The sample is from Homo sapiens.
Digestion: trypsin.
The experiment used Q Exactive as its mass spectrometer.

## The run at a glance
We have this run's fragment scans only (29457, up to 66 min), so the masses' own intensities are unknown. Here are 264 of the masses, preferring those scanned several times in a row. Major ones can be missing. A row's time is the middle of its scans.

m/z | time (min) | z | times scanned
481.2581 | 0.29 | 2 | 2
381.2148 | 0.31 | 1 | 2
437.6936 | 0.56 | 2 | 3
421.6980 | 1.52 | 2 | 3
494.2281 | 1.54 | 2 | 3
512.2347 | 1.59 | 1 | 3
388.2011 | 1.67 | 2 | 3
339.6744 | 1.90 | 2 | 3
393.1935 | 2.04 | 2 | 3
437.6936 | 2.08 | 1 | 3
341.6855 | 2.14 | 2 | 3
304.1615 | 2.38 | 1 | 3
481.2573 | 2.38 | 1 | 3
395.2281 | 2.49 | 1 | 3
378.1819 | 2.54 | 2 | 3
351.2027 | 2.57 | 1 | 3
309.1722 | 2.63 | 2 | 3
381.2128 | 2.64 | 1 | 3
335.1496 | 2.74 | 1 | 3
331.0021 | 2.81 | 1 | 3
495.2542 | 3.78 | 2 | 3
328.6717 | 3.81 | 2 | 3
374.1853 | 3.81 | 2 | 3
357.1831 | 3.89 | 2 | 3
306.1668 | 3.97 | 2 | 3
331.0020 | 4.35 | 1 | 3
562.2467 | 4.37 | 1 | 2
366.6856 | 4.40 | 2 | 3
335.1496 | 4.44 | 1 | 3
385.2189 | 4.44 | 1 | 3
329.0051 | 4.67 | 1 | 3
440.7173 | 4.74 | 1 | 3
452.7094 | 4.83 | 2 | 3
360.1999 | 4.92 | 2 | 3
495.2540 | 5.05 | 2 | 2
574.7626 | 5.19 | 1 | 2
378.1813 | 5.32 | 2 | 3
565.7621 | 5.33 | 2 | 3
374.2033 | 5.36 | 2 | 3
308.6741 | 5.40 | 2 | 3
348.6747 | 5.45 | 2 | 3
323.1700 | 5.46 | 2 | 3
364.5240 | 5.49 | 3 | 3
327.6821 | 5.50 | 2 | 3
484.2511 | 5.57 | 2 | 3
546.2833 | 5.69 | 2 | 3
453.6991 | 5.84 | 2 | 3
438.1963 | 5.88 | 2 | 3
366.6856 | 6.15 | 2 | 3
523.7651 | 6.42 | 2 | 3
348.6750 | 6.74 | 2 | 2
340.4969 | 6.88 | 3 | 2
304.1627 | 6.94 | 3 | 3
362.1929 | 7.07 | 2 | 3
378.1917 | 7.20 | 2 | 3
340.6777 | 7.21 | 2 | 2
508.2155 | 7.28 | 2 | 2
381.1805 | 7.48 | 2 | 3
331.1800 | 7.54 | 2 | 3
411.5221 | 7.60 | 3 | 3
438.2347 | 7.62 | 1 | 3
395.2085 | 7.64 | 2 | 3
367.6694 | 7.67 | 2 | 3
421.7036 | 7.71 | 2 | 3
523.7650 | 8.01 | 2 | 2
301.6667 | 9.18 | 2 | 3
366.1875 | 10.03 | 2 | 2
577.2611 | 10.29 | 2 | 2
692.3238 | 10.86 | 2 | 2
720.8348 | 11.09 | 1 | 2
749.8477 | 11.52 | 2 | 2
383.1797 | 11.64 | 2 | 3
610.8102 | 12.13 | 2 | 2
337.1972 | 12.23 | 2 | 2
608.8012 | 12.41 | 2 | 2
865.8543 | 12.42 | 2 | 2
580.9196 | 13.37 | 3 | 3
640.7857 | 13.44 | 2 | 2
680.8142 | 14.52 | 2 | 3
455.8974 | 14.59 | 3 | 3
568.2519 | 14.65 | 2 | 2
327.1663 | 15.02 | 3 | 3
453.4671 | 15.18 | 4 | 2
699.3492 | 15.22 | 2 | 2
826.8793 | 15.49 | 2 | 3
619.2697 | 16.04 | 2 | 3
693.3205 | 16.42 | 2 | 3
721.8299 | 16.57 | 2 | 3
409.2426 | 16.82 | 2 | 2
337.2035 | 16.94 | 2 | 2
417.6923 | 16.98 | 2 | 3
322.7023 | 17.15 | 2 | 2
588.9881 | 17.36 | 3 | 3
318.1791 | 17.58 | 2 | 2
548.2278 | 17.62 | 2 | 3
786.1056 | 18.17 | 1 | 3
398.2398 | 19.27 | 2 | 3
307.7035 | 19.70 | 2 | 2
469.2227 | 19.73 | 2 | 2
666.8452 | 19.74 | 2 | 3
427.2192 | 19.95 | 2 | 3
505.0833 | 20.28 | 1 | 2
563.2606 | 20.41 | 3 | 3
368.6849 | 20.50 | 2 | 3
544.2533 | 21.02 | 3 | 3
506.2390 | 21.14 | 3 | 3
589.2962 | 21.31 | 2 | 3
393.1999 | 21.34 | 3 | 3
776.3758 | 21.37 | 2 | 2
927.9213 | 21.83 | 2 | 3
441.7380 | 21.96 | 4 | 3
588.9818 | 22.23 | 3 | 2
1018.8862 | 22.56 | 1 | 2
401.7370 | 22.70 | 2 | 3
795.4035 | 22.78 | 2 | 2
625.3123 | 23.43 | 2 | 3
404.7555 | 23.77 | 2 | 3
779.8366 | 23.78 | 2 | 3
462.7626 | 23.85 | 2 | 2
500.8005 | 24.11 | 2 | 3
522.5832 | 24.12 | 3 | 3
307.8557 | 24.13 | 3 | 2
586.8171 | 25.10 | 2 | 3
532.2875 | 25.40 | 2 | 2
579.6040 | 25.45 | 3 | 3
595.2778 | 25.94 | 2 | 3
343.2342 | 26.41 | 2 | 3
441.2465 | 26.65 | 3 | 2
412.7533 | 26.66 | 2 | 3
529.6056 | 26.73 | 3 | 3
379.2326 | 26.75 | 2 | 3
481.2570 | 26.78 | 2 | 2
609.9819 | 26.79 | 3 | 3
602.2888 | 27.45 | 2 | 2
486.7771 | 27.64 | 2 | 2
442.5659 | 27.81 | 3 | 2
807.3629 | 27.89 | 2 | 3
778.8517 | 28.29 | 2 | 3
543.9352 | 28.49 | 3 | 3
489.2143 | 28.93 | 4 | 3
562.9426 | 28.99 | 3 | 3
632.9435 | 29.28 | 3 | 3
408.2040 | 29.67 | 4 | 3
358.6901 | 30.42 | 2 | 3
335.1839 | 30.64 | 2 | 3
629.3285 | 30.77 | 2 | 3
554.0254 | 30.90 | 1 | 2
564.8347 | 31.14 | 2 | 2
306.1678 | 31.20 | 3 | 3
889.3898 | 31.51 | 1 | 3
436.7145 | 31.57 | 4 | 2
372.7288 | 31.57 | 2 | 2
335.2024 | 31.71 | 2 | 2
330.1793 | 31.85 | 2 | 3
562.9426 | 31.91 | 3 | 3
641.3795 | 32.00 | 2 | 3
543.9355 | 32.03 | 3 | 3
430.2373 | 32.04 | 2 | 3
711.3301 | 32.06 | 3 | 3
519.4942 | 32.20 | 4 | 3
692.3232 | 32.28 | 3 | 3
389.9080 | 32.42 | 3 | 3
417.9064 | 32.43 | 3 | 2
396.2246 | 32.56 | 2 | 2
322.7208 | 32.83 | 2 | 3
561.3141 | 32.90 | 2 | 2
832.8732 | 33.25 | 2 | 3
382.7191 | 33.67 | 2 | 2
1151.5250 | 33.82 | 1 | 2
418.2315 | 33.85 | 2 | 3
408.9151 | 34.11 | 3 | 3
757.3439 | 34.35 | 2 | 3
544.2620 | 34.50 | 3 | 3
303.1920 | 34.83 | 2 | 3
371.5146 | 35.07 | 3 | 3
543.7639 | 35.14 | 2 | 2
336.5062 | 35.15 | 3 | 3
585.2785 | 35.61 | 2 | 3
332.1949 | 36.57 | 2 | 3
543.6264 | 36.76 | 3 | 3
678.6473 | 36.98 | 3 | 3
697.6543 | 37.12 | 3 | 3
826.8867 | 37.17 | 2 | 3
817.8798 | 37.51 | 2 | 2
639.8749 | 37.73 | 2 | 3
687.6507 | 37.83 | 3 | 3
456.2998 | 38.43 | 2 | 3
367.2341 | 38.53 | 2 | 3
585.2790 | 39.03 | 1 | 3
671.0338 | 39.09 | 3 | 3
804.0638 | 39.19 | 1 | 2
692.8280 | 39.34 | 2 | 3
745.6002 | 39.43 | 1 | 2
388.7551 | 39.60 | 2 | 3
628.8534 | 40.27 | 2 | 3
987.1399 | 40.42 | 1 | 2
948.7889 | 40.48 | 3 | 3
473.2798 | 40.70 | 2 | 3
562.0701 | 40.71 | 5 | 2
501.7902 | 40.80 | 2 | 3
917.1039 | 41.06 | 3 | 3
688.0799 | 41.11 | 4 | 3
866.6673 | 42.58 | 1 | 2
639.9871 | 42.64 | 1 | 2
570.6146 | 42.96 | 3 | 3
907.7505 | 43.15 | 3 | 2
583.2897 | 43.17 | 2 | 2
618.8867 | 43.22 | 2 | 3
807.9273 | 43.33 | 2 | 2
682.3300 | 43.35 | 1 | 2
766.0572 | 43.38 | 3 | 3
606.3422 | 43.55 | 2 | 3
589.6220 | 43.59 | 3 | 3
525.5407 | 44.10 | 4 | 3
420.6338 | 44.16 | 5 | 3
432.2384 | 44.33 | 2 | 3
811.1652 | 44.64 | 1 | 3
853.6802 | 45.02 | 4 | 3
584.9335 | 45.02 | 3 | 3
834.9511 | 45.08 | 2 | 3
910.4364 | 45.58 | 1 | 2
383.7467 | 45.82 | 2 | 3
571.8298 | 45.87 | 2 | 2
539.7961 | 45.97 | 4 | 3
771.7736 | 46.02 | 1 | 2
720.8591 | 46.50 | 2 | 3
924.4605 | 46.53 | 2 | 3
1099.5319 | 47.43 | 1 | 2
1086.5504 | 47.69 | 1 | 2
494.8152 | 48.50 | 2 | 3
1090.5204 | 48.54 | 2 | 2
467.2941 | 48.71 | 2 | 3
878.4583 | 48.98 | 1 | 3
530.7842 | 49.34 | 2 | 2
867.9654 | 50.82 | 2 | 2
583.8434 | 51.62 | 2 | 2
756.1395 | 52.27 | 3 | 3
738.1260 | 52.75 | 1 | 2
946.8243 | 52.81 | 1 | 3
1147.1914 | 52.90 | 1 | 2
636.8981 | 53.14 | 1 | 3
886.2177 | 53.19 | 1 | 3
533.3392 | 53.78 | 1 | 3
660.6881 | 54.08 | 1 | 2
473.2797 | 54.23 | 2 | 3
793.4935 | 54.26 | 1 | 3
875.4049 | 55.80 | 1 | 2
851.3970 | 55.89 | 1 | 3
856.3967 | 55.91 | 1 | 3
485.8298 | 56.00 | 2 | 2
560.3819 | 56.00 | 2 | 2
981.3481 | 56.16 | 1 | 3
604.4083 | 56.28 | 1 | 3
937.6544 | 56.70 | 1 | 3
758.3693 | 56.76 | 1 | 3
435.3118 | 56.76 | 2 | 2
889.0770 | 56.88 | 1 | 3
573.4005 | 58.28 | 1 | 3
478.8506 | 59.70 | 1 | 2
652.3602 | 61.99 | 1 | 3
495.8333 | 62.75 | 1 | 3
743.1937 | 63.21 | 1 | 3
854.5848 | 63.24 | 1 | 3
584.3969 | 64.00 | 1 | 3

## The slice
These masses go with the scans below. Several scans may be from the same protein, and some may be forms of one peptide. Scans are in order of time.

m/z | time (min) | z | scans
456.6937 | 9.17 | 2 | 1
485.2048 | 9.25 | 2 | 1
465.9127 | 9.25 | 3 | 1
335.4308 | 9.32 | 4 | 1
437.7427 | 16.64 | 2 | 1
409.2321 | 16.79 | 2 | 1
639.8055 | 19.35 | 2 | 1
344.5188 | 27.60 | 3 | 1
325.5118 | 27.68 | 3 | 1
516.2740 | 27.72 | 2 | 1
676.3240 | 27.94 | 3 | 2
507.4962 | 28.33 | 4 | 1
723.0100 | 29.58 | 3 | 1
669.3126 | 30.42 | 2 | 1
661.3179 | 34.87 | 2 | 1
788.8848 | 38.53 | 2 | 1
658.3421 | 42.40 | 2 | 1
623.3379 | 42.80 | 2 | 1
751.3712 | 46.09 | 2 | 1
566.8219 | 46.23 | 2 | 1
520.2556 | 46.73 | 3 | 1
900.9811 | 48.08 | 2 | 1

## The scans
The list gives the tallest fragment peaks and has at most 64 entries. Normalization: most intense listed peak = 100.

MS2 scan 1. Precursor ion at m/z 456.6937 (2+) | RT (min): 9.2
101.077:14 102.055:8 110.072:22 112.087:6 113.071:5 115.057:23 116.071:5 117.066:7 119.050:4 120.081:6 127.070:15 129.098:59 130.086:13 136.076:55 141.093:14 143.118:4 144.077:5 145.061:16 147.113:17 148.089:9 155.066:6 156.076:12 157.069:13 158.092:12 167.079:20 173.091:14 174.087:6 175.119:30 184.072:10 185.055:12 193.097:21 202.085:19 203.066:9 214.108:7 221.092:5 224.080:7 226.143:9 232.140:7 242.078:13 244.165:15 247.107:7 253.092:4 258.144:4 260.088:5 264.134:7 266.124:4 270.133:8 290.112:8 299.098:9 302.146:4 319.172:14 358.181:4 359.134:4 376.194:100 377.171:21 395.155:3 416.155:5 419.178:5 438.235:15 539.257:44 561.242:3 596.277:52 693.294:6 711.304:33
Peptide call: GGSDGYGSGR (firm)
From: Heterogeneous nuclear ribonucleoproteins A2/B1 (HNRNPA2B1, P22626)
Labelled peaks:
m/z 112.087: Imm-R-17
m/z 117.066: internal GS-28
m/z 136.076: Imm-Y
m/z 145.061: internal GS
m/z 158.092: y1-17
m/z 174.087: a3
m/z 175.119: y1
m/z 184.072: b3-18
m/z 185.055: internal SD-18
m/z 193.097: internal GY-28
m/z 202.085: b3
m/z 203.066: internal SD
m/z 221.092: internal GY
m/z 232.140: y2
m/z 242.078: internal GSD-18
m/z 260.088: internal GSD
m/z 270.133: y5^2
m/z 299.098: b4-18
m/z 302.146: y3-17
m/z 319.172: y3
m/z 358.181: y4-18
m/z 376.194: y4
m/z 419.178: y9-18^2
m/z 539.257: y5
m/z 596.277: y6
m/z 693.294: y7-18
m/z 711.304: y7

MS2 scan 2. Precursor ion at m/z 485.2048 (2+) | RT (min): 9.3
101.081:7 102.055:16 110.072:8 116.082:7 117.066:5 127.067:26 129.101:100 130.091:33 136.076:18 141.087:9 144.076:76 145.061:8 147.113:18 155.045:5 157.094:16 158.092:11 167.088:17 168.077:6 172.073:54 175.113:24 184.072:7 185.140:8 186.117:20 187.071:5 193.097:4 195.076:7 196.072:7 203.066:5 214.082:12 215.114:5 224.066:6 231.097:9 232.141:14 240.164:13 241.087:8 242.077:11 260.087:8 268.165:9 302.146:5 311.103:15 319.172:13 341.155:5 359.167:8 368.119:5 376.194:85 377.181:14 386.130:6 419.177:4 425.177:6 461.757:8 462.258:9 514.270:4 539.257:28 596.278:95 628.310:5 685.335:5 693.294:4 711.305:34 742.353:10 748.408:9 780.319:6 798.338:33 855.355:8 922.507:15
Relative to scan 1, the neutral mass is about 57.02 Da heavier. Shared peaks include that scan's y2, y3, y4, y5, y6 and y7.
Peptide call: (+57.02)-GGSDGYGSGR (good)
From: Heterogeneous nuclear ribonucleoproteins A2/B1 (HNRNPA2B1, P22626)
Labelled peaks:
m/z 117.066: internal GS-28
m/z 136.076: Imm-Y
m/z 144.076: a2
m/z 145.061: internal GS
m/z 158.092: y1-17
m/z 172.073: b2
m/z 203.066: internal SD
m/z 215.114: y2-17
m/z 232.141: y2
m/z 242.077: internal GSD-18
m/z 260.087: internal GSD
m/z 302.146: y3-17
m/z 319.172: y3
m/z 359.167: y4-17
m/z 376.194: y4
m/z 419.177: y9-18^2
m/z 539.257: y5
m/z 596.278: y6
m/z 693.294: y7-18
m/z 711.305: y7
m/z 798.338: y8
m/z 855.355: y9

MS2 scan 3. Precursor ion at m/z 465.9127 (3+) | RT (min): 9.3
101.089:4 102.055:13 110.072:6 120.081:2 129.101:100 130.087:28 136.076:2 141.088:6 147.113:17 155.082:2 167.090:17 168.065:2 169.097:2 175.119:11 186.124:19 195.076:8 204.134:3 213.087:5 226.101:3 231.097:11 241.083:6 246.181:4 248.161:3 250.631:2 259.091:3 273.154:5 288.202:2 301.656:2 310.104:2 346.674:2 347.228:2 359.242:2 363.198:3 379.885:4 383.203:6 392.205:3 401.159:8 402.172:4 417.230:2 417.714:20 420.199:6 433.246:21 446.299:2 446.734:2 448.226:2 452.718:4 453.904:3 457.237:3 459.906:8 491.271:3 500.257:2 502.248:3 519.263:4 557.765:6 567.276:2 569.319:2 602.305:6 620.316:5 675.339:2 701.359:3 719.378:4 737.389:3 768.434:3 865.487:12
Peptide call: EESGKPGAH(+57.02)VTVK (fair)
From: Heterogeneous nuclear ribonucleoproteins A2/B1 (HNRNPA2B1, P22626), if the peptide is right
Labelled peaks:
m/z 102.055: a1
m/z 110.072: Imm-H
m/z 129.101: y1-18
m/z 130.087: y1-17
m/z 147.113: y1
m/z 231.097: a2
m/z 241.083: b2-18
m/z 246.181: y2
m/z 259.091: b2
m/z 273.154: internal SGK
m/z 347.228: y3
m/z 379.885: y11^3
m/z 420.199: internal PGAH(+57.02)
m/z 433.246: y8^2
m/z 446.299: y4
m/z 459.906: precursor-18^3
m/z 519.263: internal PGAH(+57.02)V
m/z 569.319: y11^2
m/z 620.316: internal PGAH(+57.02)VT
m/z 768.434: y7
m/z 865.487: y8

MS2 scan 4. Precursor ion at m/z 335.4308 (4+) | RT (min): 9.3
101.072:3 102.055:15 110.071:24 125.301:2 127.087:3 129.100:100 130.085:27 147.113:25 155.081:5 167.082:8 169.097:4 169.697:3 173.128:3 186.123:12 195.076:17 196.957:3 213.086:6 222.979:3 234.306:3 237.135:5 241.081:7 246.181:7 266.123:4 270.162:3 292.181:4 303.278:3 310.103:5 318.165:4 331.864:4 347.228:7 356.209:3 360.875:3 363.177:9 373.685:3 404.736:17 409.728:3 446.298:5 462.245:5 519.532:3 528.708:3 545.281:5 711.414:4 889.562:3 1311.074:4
Peptide call: EESGKPGAHVTVK (firm)
From: Heterogeneous nuclear ribonucleoproteins A2/B1 (HNRNPA2B1, P22626)
Labelled peaks:
m/z 102.055: a1
m/z 110.071: Imm-H
m/z 127.087: internal PG-28
m/z 129.100: y1-18
m/z 130.085: y1-17
m/z 147.113: y1
m/z 155.081: internal PG
m/z 186.123: internal GK
m/z 237.135: internal HV
m/z 241.081: b2-18
m/z 246.181: y2
m/z 266.123: b5^2
m/z 270.162: y8^3
m/z 292.181: y5^2
m/z 331.864: y10^3
m/z 347.228: y3
m/z 356.209: y7^2
m/z 360.875: y11^3
m/z 363.177: internal PGAH
m/z 404.736: y8^2
m/z 446.298: y4
m/z 462.245: internal PGAHV
m/z 711.414: y7

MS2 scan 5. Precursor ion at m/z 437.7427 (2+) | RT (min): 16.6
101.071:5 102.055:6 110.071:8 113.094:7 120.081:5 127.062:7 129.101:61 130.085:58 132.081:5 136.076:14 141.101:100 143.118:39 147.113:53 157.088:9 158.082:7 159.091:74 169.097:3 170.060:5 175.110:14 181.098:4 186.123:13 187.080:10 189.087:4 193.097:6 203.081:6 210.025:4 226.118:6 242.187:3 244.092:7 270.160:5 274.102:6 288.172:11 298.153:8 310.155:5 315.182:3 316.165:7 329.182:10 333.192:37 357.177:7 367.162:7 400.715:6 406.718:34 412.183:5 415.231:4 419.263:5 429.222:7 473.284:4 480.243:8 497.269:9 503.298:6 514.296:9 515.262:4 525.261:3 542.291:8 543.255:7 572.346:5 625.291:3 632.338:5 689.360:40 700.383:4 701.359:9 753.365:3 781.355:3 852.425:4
Peptide call: (+57.02)-KGEGIWK (fair); or K(+57.02)GEGIWK (speculative)
The fragments leave the site open.
From: Protein C3orf33 (C3orf33, Q6P1S2)
Labelled peaks, taking the likeliest candidate:
m/z 102.055: Imm-E
m/z 129.101: y1-18
m/z 130.085: y1-17
m/z 147.113: y1
m/z 159.091: Imm-W
m/z 186.123: b1
m/z 226.118: b2-17
m/z 244.092: internal GEG
m/z 315.182: y2-18
m/z 316.165: y2-17
m/z 333.192: y2
m/z 357.177: internal GEGI
m/z 412.183: b4-17
m/z 503.298: y4
m/z 514.296: a5
m/z 525.261: b5-17
m/z 542.291: b5
m/z 632.338: y5
m/z 689.360: y6

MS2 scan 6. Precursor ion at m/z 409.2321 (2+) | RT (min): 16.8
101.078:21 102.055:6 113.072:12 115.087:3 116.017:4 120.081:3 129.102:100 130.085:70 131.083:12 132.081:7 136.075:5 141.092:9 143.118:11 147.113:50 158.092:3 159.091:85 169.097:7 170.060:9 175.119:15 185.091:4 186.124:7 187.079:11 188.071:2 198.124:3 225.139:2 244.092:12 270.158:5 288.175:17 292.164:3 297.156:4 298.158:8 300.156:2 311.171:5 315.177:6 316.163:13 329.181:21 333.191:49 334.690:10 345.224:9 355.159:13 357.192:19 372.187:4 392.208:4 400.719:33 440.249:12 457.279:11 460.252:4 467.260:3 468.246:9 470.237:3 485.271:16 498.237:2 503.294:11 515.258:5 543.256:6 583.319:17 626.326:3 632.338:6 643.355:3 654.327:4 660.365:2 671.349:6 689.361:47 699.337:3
Peptide call: KGEGIWK (firm)
From: Protein C3orf33 (C3orf33, Q6P1S2)
Labelled peaks:
m/z 102.055: Imm-E
m/z 129.102: y1-18
m/z 130.085: y1-17
m/z 147.113: y1
m/z 159.091: Imm-W
m/z 169.097: b2-17
m/z 186.124: b2
m/z 244.092: internal GEG
m/z 297.156: b3-18
m/z 300.156: internal EGI
m/z 316.163: y2-17
m/z 333.191: y2
m/z 355.159: b4-17
m/z 357.192: internal GIW
m/z 372.187: b4
m/z 400.719: precursor-17^2
m/z 457.279: a5
m/z 467.260: b5-18
m/z 468.246: b5-17
m/z 485.271: b5
m/z 503.294: y4
m/z 632.338: y5
m/z 643.355: a6
m/z 654.327: b6-17
m/z 671.349: b6
m/z 689.361: y6

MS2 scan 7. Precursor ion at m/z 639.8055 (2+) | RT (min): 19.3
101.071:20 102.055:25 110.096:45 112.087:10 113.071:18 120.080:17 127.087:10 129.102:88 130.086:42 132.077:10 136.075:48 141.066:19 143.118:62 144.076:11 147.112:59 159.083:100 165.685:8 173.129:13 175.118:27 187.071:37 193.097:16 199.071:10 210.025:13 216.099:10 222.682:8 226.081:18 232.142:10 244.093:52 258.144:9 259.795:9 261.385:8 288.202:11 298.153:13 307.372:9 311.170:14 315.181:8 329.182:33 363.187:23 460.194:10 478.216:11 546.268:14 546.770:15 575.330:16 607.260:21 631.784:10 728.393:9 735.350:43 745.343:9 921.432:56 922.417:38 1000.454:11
Peptide call: GEGIWKEDSEK picked at isotope +1 (firm)
From: Protein C3orf33 (C3orf33, Q6P1S2)
Labelled peaks:
m/z 102.055: Imm-E
m/z 129.102: y1-18
m/z 130.086: y1-17
m/z 147.112: y1
m/z 187.071: b2
m/z 216.099: a3
m/z 226.081: b3-18
m/z 244.093: b3
m/z 258.144: y2-18
m/z 363.187: y3
m/z 478.216: y4
m/z 546.268: y9^2
m/z 546.770: y9^2 M+1
m/z 607.260: y5
m/z 735.350: y6
m/z 921.432: y7

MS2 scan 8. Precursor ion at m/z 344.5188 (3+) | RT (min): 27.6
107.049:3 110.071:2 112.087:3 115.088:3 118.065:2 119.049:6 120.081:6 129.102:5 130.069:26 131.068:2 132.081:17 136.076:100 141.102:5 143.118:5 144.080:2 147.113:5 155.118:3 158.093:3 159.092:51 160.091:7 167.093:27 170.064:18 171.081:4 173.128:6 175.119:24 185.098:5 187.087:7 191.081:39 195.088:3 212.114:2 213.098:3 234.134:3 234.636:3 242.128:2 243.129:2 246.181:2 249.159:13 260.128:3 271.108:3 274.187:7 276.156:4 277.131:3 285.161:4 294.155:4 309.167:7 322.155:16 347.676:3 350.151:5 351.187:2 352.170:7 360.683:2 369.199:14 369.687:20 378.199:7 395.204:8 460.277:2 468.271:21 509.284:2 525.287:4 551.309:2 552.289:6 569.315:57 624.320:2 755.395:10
Peptide call: IYWTVH(+57.02)R (fair)
From: Protein C3orf33 (C3orf33, Q6P1S2) (or a close relative), if the peptide is right
Labelled peaks:
m/z 110.071: Imm-H
m/z 112.087: Imm-R-17
m/z 136.076: Imm-Y
m/z 158.093: y1-17
m/z 159.092: Imm-W
m/z 175.119: y1
m/z 234.636: y3^2
m/z 249.159: a2
m/z 276.156: y4-18^2
m/z 285.161: y4^2
m/z 294.155: internal VH(+57.02)
m/z 322.155: internal YW-28
m/z 350.151: internal YW
m/z 351.187: y2-18
m/z 352.170: y2-17
m/z 369.199: y2
m/z 369.687: y5-17^2
m/z 378.199: y5^2
m/z 395.204: internal TVH(+57.02)
m/z 468.271: y3
m/z 551.309: y4-18
m/z 552.289: y4-17
m/z 569.315: y4
m/z 755.395: y5

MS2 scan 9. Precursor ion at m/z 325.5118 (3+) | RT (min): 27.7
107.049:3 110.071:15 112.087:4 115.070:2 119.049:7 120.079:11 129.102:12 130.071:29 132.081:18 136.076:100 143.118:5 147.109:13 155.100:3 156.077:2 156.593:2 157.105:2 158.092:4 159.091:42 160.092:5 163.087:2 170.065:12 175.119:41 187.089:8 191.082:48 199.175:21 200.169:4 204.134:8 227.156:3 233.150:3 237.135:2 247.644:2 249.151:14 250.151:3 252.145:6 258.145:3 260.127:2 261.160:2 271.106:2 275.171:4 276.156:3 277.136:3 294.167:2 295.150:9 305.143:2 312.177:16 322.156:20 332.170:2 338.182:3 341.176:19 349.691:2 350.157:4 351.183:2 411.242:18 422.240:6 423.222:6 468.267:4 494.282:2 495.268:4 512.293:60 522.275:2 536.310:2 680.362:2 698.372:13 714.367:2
Peptide call: IYWTVHR (firm)
From: Protein C3orf33 (C3orf33, Q6P1S2) (or a close relative)
Labelled peaks:
m/z 110.071: Imm-H
m/z 112.087: Imm-R-17
m/z 136.076: Imm-Y
m/z 156.593: y2^2
m/z 158.092: y1-17
m/z 159.091: Imm-W
m/z 175.119: y1
m/z 237.135: internal VH
m/z 247.644: y4-18^2
m/z 294.167: y2-18
m/z 295.150: y2-17
m/z 312.177: y2
m/z 338.182: internal TVH
m/z 341.176: y5-17^2
m/z 349.691: y5^2
m/z 411.242: y3
m/z 494.282: y4-18
m/z 495.268: y4-17
m/z 512.293: y4
m/z 680.362: y5-18
m/z 698.372: y5

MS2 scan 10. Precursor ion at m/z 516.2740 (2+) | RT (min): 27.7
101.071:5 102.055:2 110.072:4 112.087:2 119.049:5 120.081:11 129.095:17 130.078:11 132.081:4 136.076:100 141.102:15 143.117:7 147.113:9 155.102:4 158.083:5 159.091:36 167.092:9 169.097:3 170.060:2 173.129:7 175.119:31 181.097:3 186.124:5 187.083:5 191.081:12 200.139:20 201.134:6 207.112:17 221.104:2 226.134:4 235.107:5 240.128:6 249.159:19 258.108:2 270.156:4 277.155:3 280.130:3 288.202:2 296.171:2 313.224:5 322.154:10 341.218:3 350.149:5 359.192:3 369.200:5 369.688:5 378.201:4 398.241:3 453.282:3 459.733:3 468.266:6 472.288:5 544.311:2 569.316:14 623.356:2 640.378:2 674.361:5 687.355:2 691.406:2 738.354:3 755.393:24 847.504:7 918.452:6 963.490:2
Relative to scan 9, the neutral mass is about 57.02 Da heavier. Recurring here: that scan's y1. Shifted by that mass, divided by the ion's charge: scan 9's y2 to 369.200, y3 to 468.266, y4 to 569.316, y5 to 755.393, y5^2 to 378.201.
Peptide call: IYWTVH(+57.02)R (fair)
From: Protein C3orf33 (C3orf33, Q6P1S2) (or a close relative), if the peptide is right
Labelled peaks:
m/z 110.072: Imm-H
m/z 112.087: Imm-R-17
m/z 136.076: Imm-Y
m/z 159.091: Imm-W
m/z 175.119: y1
m/z 249.159: a2
m/z 277.155: b2
m/z 322.154: internal YW-28
m/z 350.149: internal YW
m/z 369.200: y2
m/z 369.688: y5-17^2
m/z 378.201: y5^2
m/z 459.733: y6^2
m/z 468.266: y3
m/z 569.316: y4
m/z 755.393: y5
m/z 918.452: y6

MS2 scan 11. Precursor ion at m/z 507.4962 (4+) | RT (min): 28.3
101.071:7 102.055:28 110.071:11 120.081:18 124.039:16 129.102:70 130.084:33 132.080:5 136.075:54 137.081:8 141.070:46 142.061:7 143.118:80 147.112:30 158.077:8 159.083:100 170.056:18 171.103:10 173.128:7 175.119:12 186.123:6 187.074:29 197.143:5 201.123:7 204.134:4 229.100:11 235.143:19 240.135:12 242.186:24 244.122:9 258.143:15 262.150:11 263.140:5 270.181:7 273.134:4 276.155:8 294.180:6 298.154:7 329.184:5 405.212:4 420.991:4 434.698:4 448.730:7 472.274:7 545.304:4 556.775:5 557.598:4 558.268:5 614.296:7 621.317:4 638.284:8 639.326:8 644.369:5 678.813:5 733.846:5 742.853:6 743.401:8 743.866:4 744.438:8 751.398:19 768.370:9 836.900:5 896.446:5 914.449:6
Peptide call: GEGIWKEDSEKESYLEK (firm)
From: Protein C3orf33 (C3orf33, Q6P1S2)
Labelled peaks:
m/z 102.055: Imm-E
m/z 129.102: y1-18
m/z 130.084: y1-17
m/z 136.075: Imm-Y
m/z 147.112: y1
m/z 187.074: b2
m/z 258.143: y2-18
m/z 276.155: y2
m/z 556.775: y9^2
m/z 557.598: y13^3
m/z 614.296: y10^2
m/z 621.317: y5-18
m/z 639.326: y5
m/z 678.813: y11^2
m/z 733.846: y12-18^2
m/z 742.853: y12^2
m/z 768.370: y6

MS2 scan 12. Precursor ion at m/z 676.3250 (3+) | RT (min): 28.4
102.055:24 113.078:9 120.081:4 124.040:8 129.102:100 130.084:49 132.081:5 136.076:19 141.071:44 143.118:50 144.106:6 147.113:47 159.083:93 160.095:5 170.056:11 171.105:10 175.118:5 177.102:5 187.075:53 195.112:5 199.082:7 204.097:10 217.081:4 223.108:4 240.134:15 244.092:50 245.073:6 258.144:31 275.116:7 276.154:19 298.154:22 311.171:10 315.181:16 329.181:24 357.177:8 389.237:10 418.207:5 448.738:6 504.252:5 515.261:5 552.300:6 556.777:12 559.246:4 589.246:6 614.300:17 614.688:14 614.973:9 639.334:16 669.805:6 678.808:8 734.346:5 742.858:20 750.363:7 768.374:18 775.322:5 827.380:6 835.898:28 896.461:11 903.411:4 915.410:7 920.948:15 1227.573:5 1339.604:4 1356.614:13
The same neutral mass as scan 11, at another charge and at about the same time. Recurring here: scan 11's y1, y2, y5, y6, y9^2, y11^2 and y12^2.
Peptide call: GEGIWKEDSEKESYLEK (firm)
From: Protein C3orf33 (C3orf33, Q6P1S2)
Labelled peaks:
m/z 102.055: Imm-E
m/z 129.102: y1-18
m/z 130.084: y1-17
m/z 136.076: Imm-Y
m/z 147.113: y1
m/z 217.081: internal SE
m/z 244.092: b3
m/z 258.144: y2-18
m/z 276.154: y2
m/z 315.181: internal WK
m/z 329.181: a4
m/z 357.177: b4
m/z 389.237: y3
m/z 448.738: y7^2
m/z 504.252: y8-18^2
m/z 552.300: y4
m/z 556.777: y9^2
m/z 559.246: internal WKED
m/z 614.300: y15^3
m/z 639.334: y5
m/z 669.805: y11-18^2
m/z 678.808: y11^2
m/z 734.346: y12-17^2
m/z 742.858: y12^2
m/z 750.363: y6-18
m/z 768.374: y6
m/z 827.380: y13-17^2
m/z 835.898: y13^2
m/z 896.461: y7
m/z 915.410: b8
m/z 920.948: y15^2
m/z 1227.573: y10
m/z 1339.604: y11-17
m/z 1356.614: y11

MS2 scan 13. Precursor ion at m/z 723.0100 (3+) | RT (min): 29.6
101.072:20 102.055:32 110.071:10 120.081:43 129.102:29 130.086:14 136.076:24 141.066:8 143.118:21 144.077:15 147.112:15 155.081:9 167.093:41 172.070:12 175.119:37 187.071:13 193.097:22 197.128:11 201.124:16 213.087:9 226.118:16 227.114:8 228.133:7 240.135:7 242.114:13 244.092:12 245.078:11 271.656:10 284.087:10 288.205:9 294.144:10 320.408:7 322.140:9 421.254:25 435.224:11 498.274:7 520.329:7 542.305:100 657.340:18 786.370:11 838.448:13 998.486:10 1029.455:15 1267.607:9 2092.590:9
Peptide call: ILH(+57.02)VNGFNGEGGEEDPQAAR (speculative); or (+57.02)-ILHVNGFNGEGGEEDPQAAR (speculative)
The fragments leave the site open.
From: Guanine nucleotide-binding protein G(s) subunit alpha isoforms short (GNAS, P63092), if the peptide is right
Labelled peaks, taking the likeliest candidate:
m/z 101.072: Imm-Q
m/z 102.055: Imm-E
m/z 110.071: Imm-H
m/z 120.081: Imm-F
m/z 175.119: y1
m/z 244.092: internal GEG
m/z 271.656: y5^2
m/z 421.254: b3
m/z 520.329: b4
m/z 542.305: y5
m/z 657.340: y6
m/z 786.370: y7
m/z 838.448: b7
m/z 1029.455: y10

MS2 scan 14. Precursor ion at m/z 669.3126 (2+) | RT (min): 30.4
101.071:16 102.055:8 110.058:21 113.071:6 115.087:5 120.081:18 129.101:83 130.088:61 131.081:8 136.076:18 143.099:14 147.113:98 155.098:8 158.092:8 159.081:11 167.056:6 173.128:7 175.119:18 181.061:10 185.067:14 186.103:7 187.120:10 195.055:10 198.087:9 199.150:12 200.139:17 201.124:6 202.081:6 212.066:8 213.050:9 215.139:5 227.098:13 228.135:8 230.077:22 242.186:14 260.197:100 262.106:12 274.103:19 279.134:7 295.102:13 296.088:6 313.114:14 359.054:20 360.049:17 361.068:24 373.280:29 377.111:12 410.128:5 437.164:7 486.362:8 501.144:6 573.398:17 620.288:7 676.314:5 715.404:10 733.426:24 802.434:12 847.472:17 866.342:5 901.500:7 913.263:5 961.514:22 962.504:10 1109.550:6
Peptide call: DNM(+15.99)NNC(+57.02)SLILK (firm)
From: Protein C3orf33 (C3orf33, Q6P1S2)
Labelled peaks:
m/z 129.101: y1-18
m/z 130.088: y1-17
m/z 147.113: y1
m/z 173.128: internal SL-28
m/z 201.124: internal SL
m/z 202.081: a2
m/z 212.066: b2-18
m/z 213.050: b2-17
m/z 230.077: b2
m/z 242.186: y2-18
m/z 260.197: y2
m/z 313.114: b3-64
m/z 373.280: y3
m/z 377.111: b3
m/z 486.362: y4
m/z 573.398: y5
m/z 733.426: y6
m/z 847.472: y7
m/z 961.514: y8

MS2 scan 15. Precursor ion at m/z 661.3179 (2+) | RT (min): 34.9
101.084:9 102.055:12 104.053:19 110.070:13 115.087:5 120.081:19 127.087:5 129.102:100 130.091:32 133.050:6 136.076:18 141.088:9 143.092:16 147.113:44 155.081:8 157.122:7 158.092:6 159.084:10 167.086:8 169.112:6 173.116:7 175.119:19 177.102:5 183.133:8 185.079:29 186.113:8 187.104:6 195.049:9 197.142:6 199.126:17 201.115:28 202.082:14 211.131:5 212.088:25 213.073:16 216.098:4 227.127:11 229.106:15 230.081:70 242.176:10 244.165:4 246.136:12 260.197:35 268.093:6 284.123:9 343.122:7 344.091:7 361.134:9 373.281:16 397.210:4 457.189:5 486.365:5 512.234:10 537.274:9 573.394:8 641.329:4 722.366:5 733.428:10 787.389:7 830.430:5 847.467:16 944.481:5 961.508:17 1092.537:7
Against scan 14, the neutral mass is about 15.99 Da lighter. The peaks in common include that scan's y1, y2, y3, y4, y5, y6, y7 and y8.
Peptide call: DNMNNC(+57.02)SLILK (firm)
From: Protein C3orf33 (C3orf33, Q6P1S2)
Labelled peaks:
m/z 104.053: Imm-M
m/z 129.102: y1-18
m/z 147.113: y1
m/z 202.082: a2
m/z 230.081: b2
m/z 260.197: y2
m/z 344.091: b3-17
m/z 373.281: y3
m/z 486.365: y4
m/z 573.394: y5
m/z 733.428: y6
m/z 847.467: y7
m/z 944.481: y8-17
m/z 961.508: y8

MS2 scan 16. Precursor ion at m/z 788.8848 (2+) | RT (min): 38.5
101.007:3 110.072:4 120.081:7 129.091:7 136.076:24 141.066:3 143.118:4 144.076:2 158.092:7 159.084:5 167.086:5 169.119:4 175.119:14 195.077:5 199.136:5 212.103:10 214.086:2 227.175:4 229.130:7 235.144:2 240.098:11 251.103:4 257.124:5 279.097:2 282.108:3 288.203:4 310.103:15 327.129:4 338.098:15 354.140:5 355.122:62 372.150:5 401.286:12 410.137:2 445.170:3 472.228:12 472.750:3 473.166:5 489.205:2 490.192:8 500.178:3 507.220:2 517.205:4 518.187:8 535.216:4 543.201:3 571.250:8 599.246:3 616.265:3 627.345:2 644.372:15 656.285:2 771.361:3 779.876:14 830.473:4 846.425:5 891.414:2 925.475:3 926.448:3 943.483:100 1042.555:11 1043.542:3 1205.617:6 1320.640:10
Peptide call: (+57.02)-QADYVPSDQDLLR (speculative)
From: Guanine nucleotide-binding protein G(s) subunit alpha isoforms short (GNAS, P63092), if the peptide is right
Labelled peaks:
m/z 136.076: Imm-Y
m/z 158.092: a1
m/z 175.119: y1
m/z 227.175: internal LL
m/z 229.130: a2
m/z 240.098: b2-17
m/z 251.103: internal DY-28
m/z 257.124: b2
m/z 279.097: internal DY
m/z 288.203: y2
m/z 354.140: b3-18
m/z 355.122: b3-17
m/z 372.150: b3
m/z 401.286: y3
m/z 507.220: a4
m/z 517.205: b4-18
m/z 518.187: b4-17
m/z 535.216: b4
m/z 543.201: internal PSDQD
m/z 627.345: y5-17
m/z 644.372: y5
m/z 656.285: internal PSDQDL
m/z 779.876: precursor-18^2
m/z 846.425: y7
m/z 925.475: y8-18
m/z 926.448: y8-17
m/z 943.483: y8
m/z 1042.555: y9
m/z 1205.617: y10
m/z 1320.640: y11

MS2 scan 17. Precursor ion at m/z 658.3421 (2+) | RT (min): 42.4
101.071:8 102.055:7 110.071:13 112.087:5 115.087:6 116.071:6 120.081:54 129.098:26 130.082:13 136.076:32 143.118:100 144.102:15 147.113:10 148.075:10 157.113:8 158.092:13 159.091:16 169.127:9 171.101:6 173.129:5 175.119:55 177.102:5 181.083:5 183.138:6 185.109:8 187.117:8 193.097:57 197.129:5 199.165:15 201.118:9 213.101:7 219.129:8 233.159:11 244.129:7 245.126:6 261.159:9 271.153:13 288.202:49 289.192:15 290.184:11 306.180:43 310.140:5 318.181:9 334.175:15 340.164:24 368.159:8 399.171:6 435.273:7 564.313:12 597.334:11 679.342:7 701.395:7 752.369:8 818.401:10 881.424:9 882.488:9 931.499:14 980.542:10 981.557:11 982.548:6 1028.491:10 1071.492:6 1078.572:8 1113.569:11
Peptide call: (+57.02)-YFIRDEFLR (fair)
From: Guanine nucleotide-binding protein G(s) subunit alpha isoforms short (GNAS, P63092), if the peptide is right
Labelled peaks:
m/z 102.055: Imm-E
m/z 112.087: Imm-R-17
m/z 120.081: Imm-F
m/z 136.076: Imm-Y
m/z 158.092: y1-17
m/z 175.119: y1
m/z 193.097: a1
m/z 261.159: internal FI
m/z 288.202: y2
m/z 340.164: a2
m/z 368.159: b2
m/z 435.273: y3
m/z 564.313: y4
m/z 679.342: y5
m/z 752.369: b5
m/z 818.401: y6-17
m/z 881.424: b6
m/z 931.499: y7-17
m/z 1028.491: b7
m/z 1078.572: y8-17

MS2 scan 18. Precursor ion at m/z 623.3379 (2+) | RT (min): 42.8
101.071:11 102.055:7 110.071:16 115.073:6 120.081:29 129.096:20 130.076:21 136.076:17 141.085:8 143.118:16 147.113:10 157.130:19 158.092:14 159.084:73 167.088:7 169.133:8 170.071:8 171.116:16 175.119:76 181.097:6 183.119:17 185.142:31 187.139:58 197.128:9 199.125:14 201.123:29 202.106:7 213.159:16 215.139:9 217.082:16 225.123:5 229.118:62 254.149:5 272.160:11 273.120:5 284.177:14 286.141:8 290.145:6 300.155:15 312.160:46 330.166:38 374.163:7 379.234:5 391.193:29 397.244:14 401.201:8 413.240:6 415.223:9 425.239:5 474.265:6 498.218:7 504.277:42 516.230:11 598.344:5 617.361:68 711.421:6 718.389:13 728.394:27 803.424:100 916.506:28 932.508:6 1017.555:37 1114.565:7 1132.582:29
Peptide call: IDTIE(+57.02)IITDR (good)
From: Heterogeneous nuclear ribonucleoproteins A2/B1 (HNRNPA2B1, P22626)
Labelled peaks:
m/z 158.092: y1-17
m/z 175.119: y1
m/z 197.128: internal TI-18
m/z 201.123: a2
m/z 215.139: internal TI
m/z 217.082: internal DT
m/z 229.118: b2
m/z 272.160: internal IE(+57.02)-28
m/z 273.120: y2-17
m/z 290.145: y2
m/z 300.155: internal IE(+57.02)
m/z 330.166: b3
m/z 374.163: y3-17
m/z 391.193: y3
m/z 401.201: internal TIE(+57.02)
m/z 413.240: internal IE(+57.02)I
m/z 425.239: b4-18
m/z 504.277: y4
m/z 516.230: internal DTIE(+57.02)
m/z 617.361: y5
m/z 803.424: y6
m/z 916.506: y7
m/z 1017.555: y8
m/z 1114.565: y9-18
m/z 1132.582: y9

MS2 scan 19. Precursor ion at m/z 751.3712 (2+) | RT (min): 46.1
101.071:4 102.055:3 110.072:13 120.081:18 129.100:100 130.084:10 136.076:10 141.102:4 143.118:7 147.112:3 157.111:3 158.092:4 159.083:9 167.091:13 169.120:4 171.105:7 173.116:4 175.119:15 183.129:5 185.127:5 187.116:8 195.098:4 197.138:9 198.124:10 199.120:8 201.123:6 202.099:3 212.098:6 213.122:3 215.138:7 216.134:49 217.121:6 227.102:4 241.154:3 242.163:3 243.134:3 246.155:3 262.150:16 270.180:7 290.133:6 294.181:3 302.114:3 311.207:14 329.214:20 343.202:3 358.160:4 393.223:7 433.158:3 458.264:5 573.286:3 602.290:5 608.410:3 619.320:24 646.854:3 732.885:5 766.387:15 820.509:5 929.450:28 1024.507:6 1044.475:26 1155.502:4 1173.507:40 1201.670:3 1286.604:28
Peptide call: SKIEDYFPEFAR (firm)
From: Guanine nucleotide-binding protein G(s) subunit alpha isoforms short (GNAS, P63092)
Labelled peaks:
m/z 102.055: Imm-E
m/z 120.081: Imm-F
m/z 136.076: Imm-Y
m/z 158.092: y1-17
m/z 175.119: y1
m/z 198.124: b2-18
m/z 215.138: internal IE-28
m/z 216.134: b2
m/z 227.102: internal PE
m/z 243.134: internal IE
m/z 246.155: y2
m/z 311.207: b3-18
m/z 329.214: b3
m/z 358.160: internal IED
m/z 393.223: y3
m/z 458.264: b4
m/z 573.286: b5
m/z 602.290: y5-17
m/z 619.320: y5
m/z 766.387: y6
m/z 929.450: y7
m/z 1044.475: y8
m/z 1155.502: y9-18
m/z 1286.604: y10

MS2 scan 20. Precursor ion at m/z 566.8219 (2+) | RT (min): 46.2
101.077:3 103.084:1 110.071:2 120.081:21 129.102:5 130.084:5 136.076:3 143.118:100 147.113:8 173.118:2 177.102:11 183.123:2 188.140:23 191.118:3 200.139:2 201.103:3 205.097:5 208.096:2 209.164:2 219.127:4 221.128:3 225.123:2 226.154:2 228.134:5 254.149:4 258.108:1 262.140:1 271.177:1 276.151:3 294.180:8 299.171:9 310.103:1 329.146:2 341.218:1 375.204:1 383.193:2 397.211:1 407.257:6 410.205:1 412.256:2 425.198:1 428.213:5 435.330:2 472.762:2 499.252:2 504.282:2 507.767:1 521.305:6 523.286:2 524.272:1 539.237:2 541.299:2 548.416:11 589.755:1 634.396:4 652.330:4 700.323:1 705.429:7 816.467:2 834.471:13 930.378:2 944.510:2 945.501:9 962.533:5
Peptide call: (+57.02)-LQEALNLFK (good)
From: Guanine nucleotide-binding protein G(s) subunit alpha isoforms short (GNAS, P63092)
Labelled peaks:
m/z 120.081: Imm-F
m/z 129.102: y1-18
m/z 130.084: y1-17
m/z 143.118: a1
m/z 147.113: y1
m/z 200.139: internal LN-28
m/z 228.134: internal LN
m/z 258.108: internal QE
m/z 271.177: a2
m/z 294.180: y2
m/z 299.171: b2
m/z 329.146: internal QEA
m/z 341.218: internal LNL
m/z 375.204: internal NLF
m/z 410.205: b3-18
m/z 412.256: internal ALNL
m/z 428.213: b3
m/z 472.762: y8-18^2
m/z 499.252: b4
m/z 504.282: y4-17
m/z 521.305: y4
m/z 634.396: y5
m/z 705.429: y6
m/z 816.467: y7-18
m/z 834.471: y7
m/z 944.510: y8-18
m/z 945.501: y8-17
m/z 962.533: y8

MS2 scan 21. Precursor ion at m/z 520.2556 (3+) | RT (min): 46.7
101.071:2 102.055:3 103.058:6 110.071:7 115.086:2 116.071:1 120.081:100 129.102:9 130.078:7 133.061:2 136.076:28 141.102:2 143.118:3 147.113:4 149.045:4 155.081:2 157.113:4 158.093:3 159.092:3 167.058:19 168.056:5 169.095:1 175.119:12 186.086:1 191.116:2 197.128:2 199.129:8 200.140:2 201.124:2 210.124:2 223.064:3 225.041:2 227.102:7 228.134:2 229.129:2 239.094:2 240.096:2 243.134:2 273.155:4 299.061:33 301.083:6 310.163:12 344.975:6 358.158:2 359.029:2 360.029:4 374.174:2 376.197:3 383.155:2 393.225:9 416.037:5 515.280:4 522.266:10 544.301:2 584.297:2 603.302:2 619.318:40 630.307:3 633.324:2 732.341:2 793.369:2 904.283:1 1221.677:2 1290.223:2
Against scan 19, this peptide measures about 57.02 Da heavier. Shared peaks include that scan's y1, y3 and y5. Shifted by that mass: scan 19's b2 to 273.155, b4 to 515.280, b5 to 630.307.
Peptide call: (+57.02)-SKIEDYFPEFAR (fair); or SK(+57.02)IEDYFPEFAR (speculative)
The fragments leave the site open.
From: Guanine nucleotide-binding protein G(s) subunit alpha isoforms short (GNAS, P63092), if the peptide is right
Labelled peaks, taking the likeliest candidate:
m/z 102.055: Imm-E
m/z 120.081: Imm-F
m/z 136.076: Imm-Y
m/z 158.093: y1-17
m/z 175.119: y1
m/z 227.102: internal PE
m/z 229.129: y2-17
m/z 243.134: internal IE
m/z 273.155: b2
m/z 310.163: y5^2
m/z 358.158: internal IED
m/z 376.197: y3-17
m/z 393.225: y3
m/z 515.280: b4
m/z 522.266: y4
m/z 619.318: y5
m/z 630.307: b5
m/z 793.369: b6

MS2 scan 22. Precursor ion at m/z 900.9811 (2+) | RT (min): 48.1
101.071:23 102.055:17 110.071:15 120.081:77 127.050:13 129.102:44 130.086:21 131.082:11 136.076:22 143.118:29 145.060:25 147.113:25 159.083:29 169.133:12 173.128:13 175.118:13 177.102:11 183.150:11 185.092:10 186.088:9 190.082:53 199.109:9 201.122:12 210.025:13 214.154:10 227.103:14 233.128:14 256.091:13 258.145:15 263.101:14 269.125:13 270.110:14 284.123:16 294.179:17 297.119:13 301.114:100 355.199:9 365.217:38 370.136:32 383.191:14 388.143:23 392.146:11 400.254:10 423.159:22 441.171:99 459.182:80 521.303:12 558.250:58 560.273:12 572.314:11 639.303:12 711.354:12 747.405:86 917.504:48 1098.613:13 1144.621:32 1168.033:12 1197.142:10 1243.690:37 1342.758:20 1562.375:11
Peptide call: (+57.02)-DQSAVVVQGLPEGVAFK (fair); or D(+57.02)QSAVVVQGLPEGVAFK (speculative)
The fragments leave the site open.
From: General transcription factor II-I (GTF2I, P78347), if the peptide is right
Labelled peaks, taking the likeliest candidate:
m/z 101.071: Imm-Q
m/z 102.055: Imm-E
m/z 120.081: Imm-F
m/z 129.102: y1-18
m/z 130.086: y1-17
m/z 145.060: a1
m/z 147.113: y1
m/z 186.088: internal QG
m/z 199.109: internal PE-28
m/z 227.103: internal PE
m/z 258.145: internal SAV
m/z 284.123: internal PEG
m/z 294.179: y2
m/z 301.114: b2
m/z 365.217: y3
m/z 370.136: b3-18
m/z 383.191: internal PEGV
m/z 388.143: b3
m/z 441.171: b4-18
m/z 459.182: b4
m/z 521.303: y5
m/z 558.250: b5
m/z 639.303: b6-18
m/z 747.405: y7
m/z 917.504: y9
m/z 1144.621: y11
m/z 1243.690: y12
m/z 1342.758: y13

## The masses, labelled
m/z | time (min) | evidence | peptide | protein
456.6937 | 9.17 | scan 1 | GGSDGYGSGR | HNRNPA2B1
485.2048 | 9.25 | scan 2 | (+57.02)-GGSDGYGSGR | HNRNPA2B1
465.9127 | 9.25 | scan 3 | EESGKPGAH(+57.02)VTVK (uncertain) | HNRNPA2B1, if the peptide is right
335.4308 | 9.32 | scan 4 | EESGKPGAHVTVK | HNRNPA2B1
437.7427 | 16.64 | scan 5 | (+57.02)-KGEGIWK (site uncertain) | C3orf33
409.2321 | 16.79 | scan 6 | KGEGIWK | C3orf33
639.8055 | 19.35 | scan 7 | GEGIWKEDSEK picked at isotope +1 | C3orf33
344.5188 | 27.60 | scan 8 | IYWTVH(+57.02)R (uncertain) | C3orf33 (or a close relative), if the peptide is right
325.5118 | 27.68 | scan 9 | IYWTVHR | C3orf33 (or a close relative)
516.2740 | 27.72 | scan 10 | IYWTVH(+57.02)R (uncertain) | C3orf33 (or a close relative), if the peptide is right
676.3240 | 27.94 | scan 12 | GEGIWKEDSEKESYLEK | C3orf33
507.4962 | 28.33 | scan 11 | GEGIWKEDSEKESYLEK | C3orf33
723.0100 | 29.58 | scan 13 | ILH(+57.02)VNGFNGEGGEEDPQAAR (only a guess) | GNAS, if the peptide is right
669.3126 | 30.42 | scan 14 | DNM(+15.99)NNC(+57.02)SLILK | C3orf33
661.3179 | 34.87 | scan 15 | DNMNNC(+57.02)SLILK | C3orf33
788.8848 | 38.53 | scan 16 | (+57.02)-QADYVPSDQDLLR (only a guess) | GNAS, if the peptide is right
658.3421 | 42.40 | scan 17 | (+57.02)-YFIRDEFLR (uncertain) | GNAS, if the peptide is right
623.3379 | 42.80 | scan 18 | IDTIE(+57.02)IITDR | HNRNPA2B1
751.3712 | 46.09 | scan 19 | SKIEDYFPEFAR | GNAS
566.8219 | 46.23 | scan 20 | (+57.02)-LQEALNLFK | GNAS
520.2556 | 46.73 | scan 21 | (+57.02)-SKIEDYFPEFAR (uncertain) | GNAS, if the peptide is right
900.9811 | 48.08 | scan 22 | (+57.02)-DQSAVVVQGLPEGVAFK (uncertain) | GTF2I, if the peptide is right

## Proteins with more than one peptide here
- Scans 1, 2, 4 and 18: 3 peptides of Heterogeneous nuclear ribonucleoproteins A2/B1 (HNRNPA2B1, P22626). These scans cover residues 100-112, 138-147 and 229-238 of its 353 residues. Scan 3 may belong here too.
- Scans 5, 6, 7, 9, 11, 12, 14 and 15: 5 peptides of Protein C3orf33 (C3orf33, Q6P1S2). These scans cover residues 193-199, 211-228 and 270-280 of its 294 residues. 1 of the peptides could also come from a close relative. Scans 8 and 10 may belong here too.
- Scans 19 and 20: 2 peptides of Guanine nucleotide-binding protein G(s) subunit alpha isoforms short (GNAS, P63092). These scans cover residues 266-274 and 306-317 of its 394 residues. Scans 13, 16, 17 and 21 may belong here too.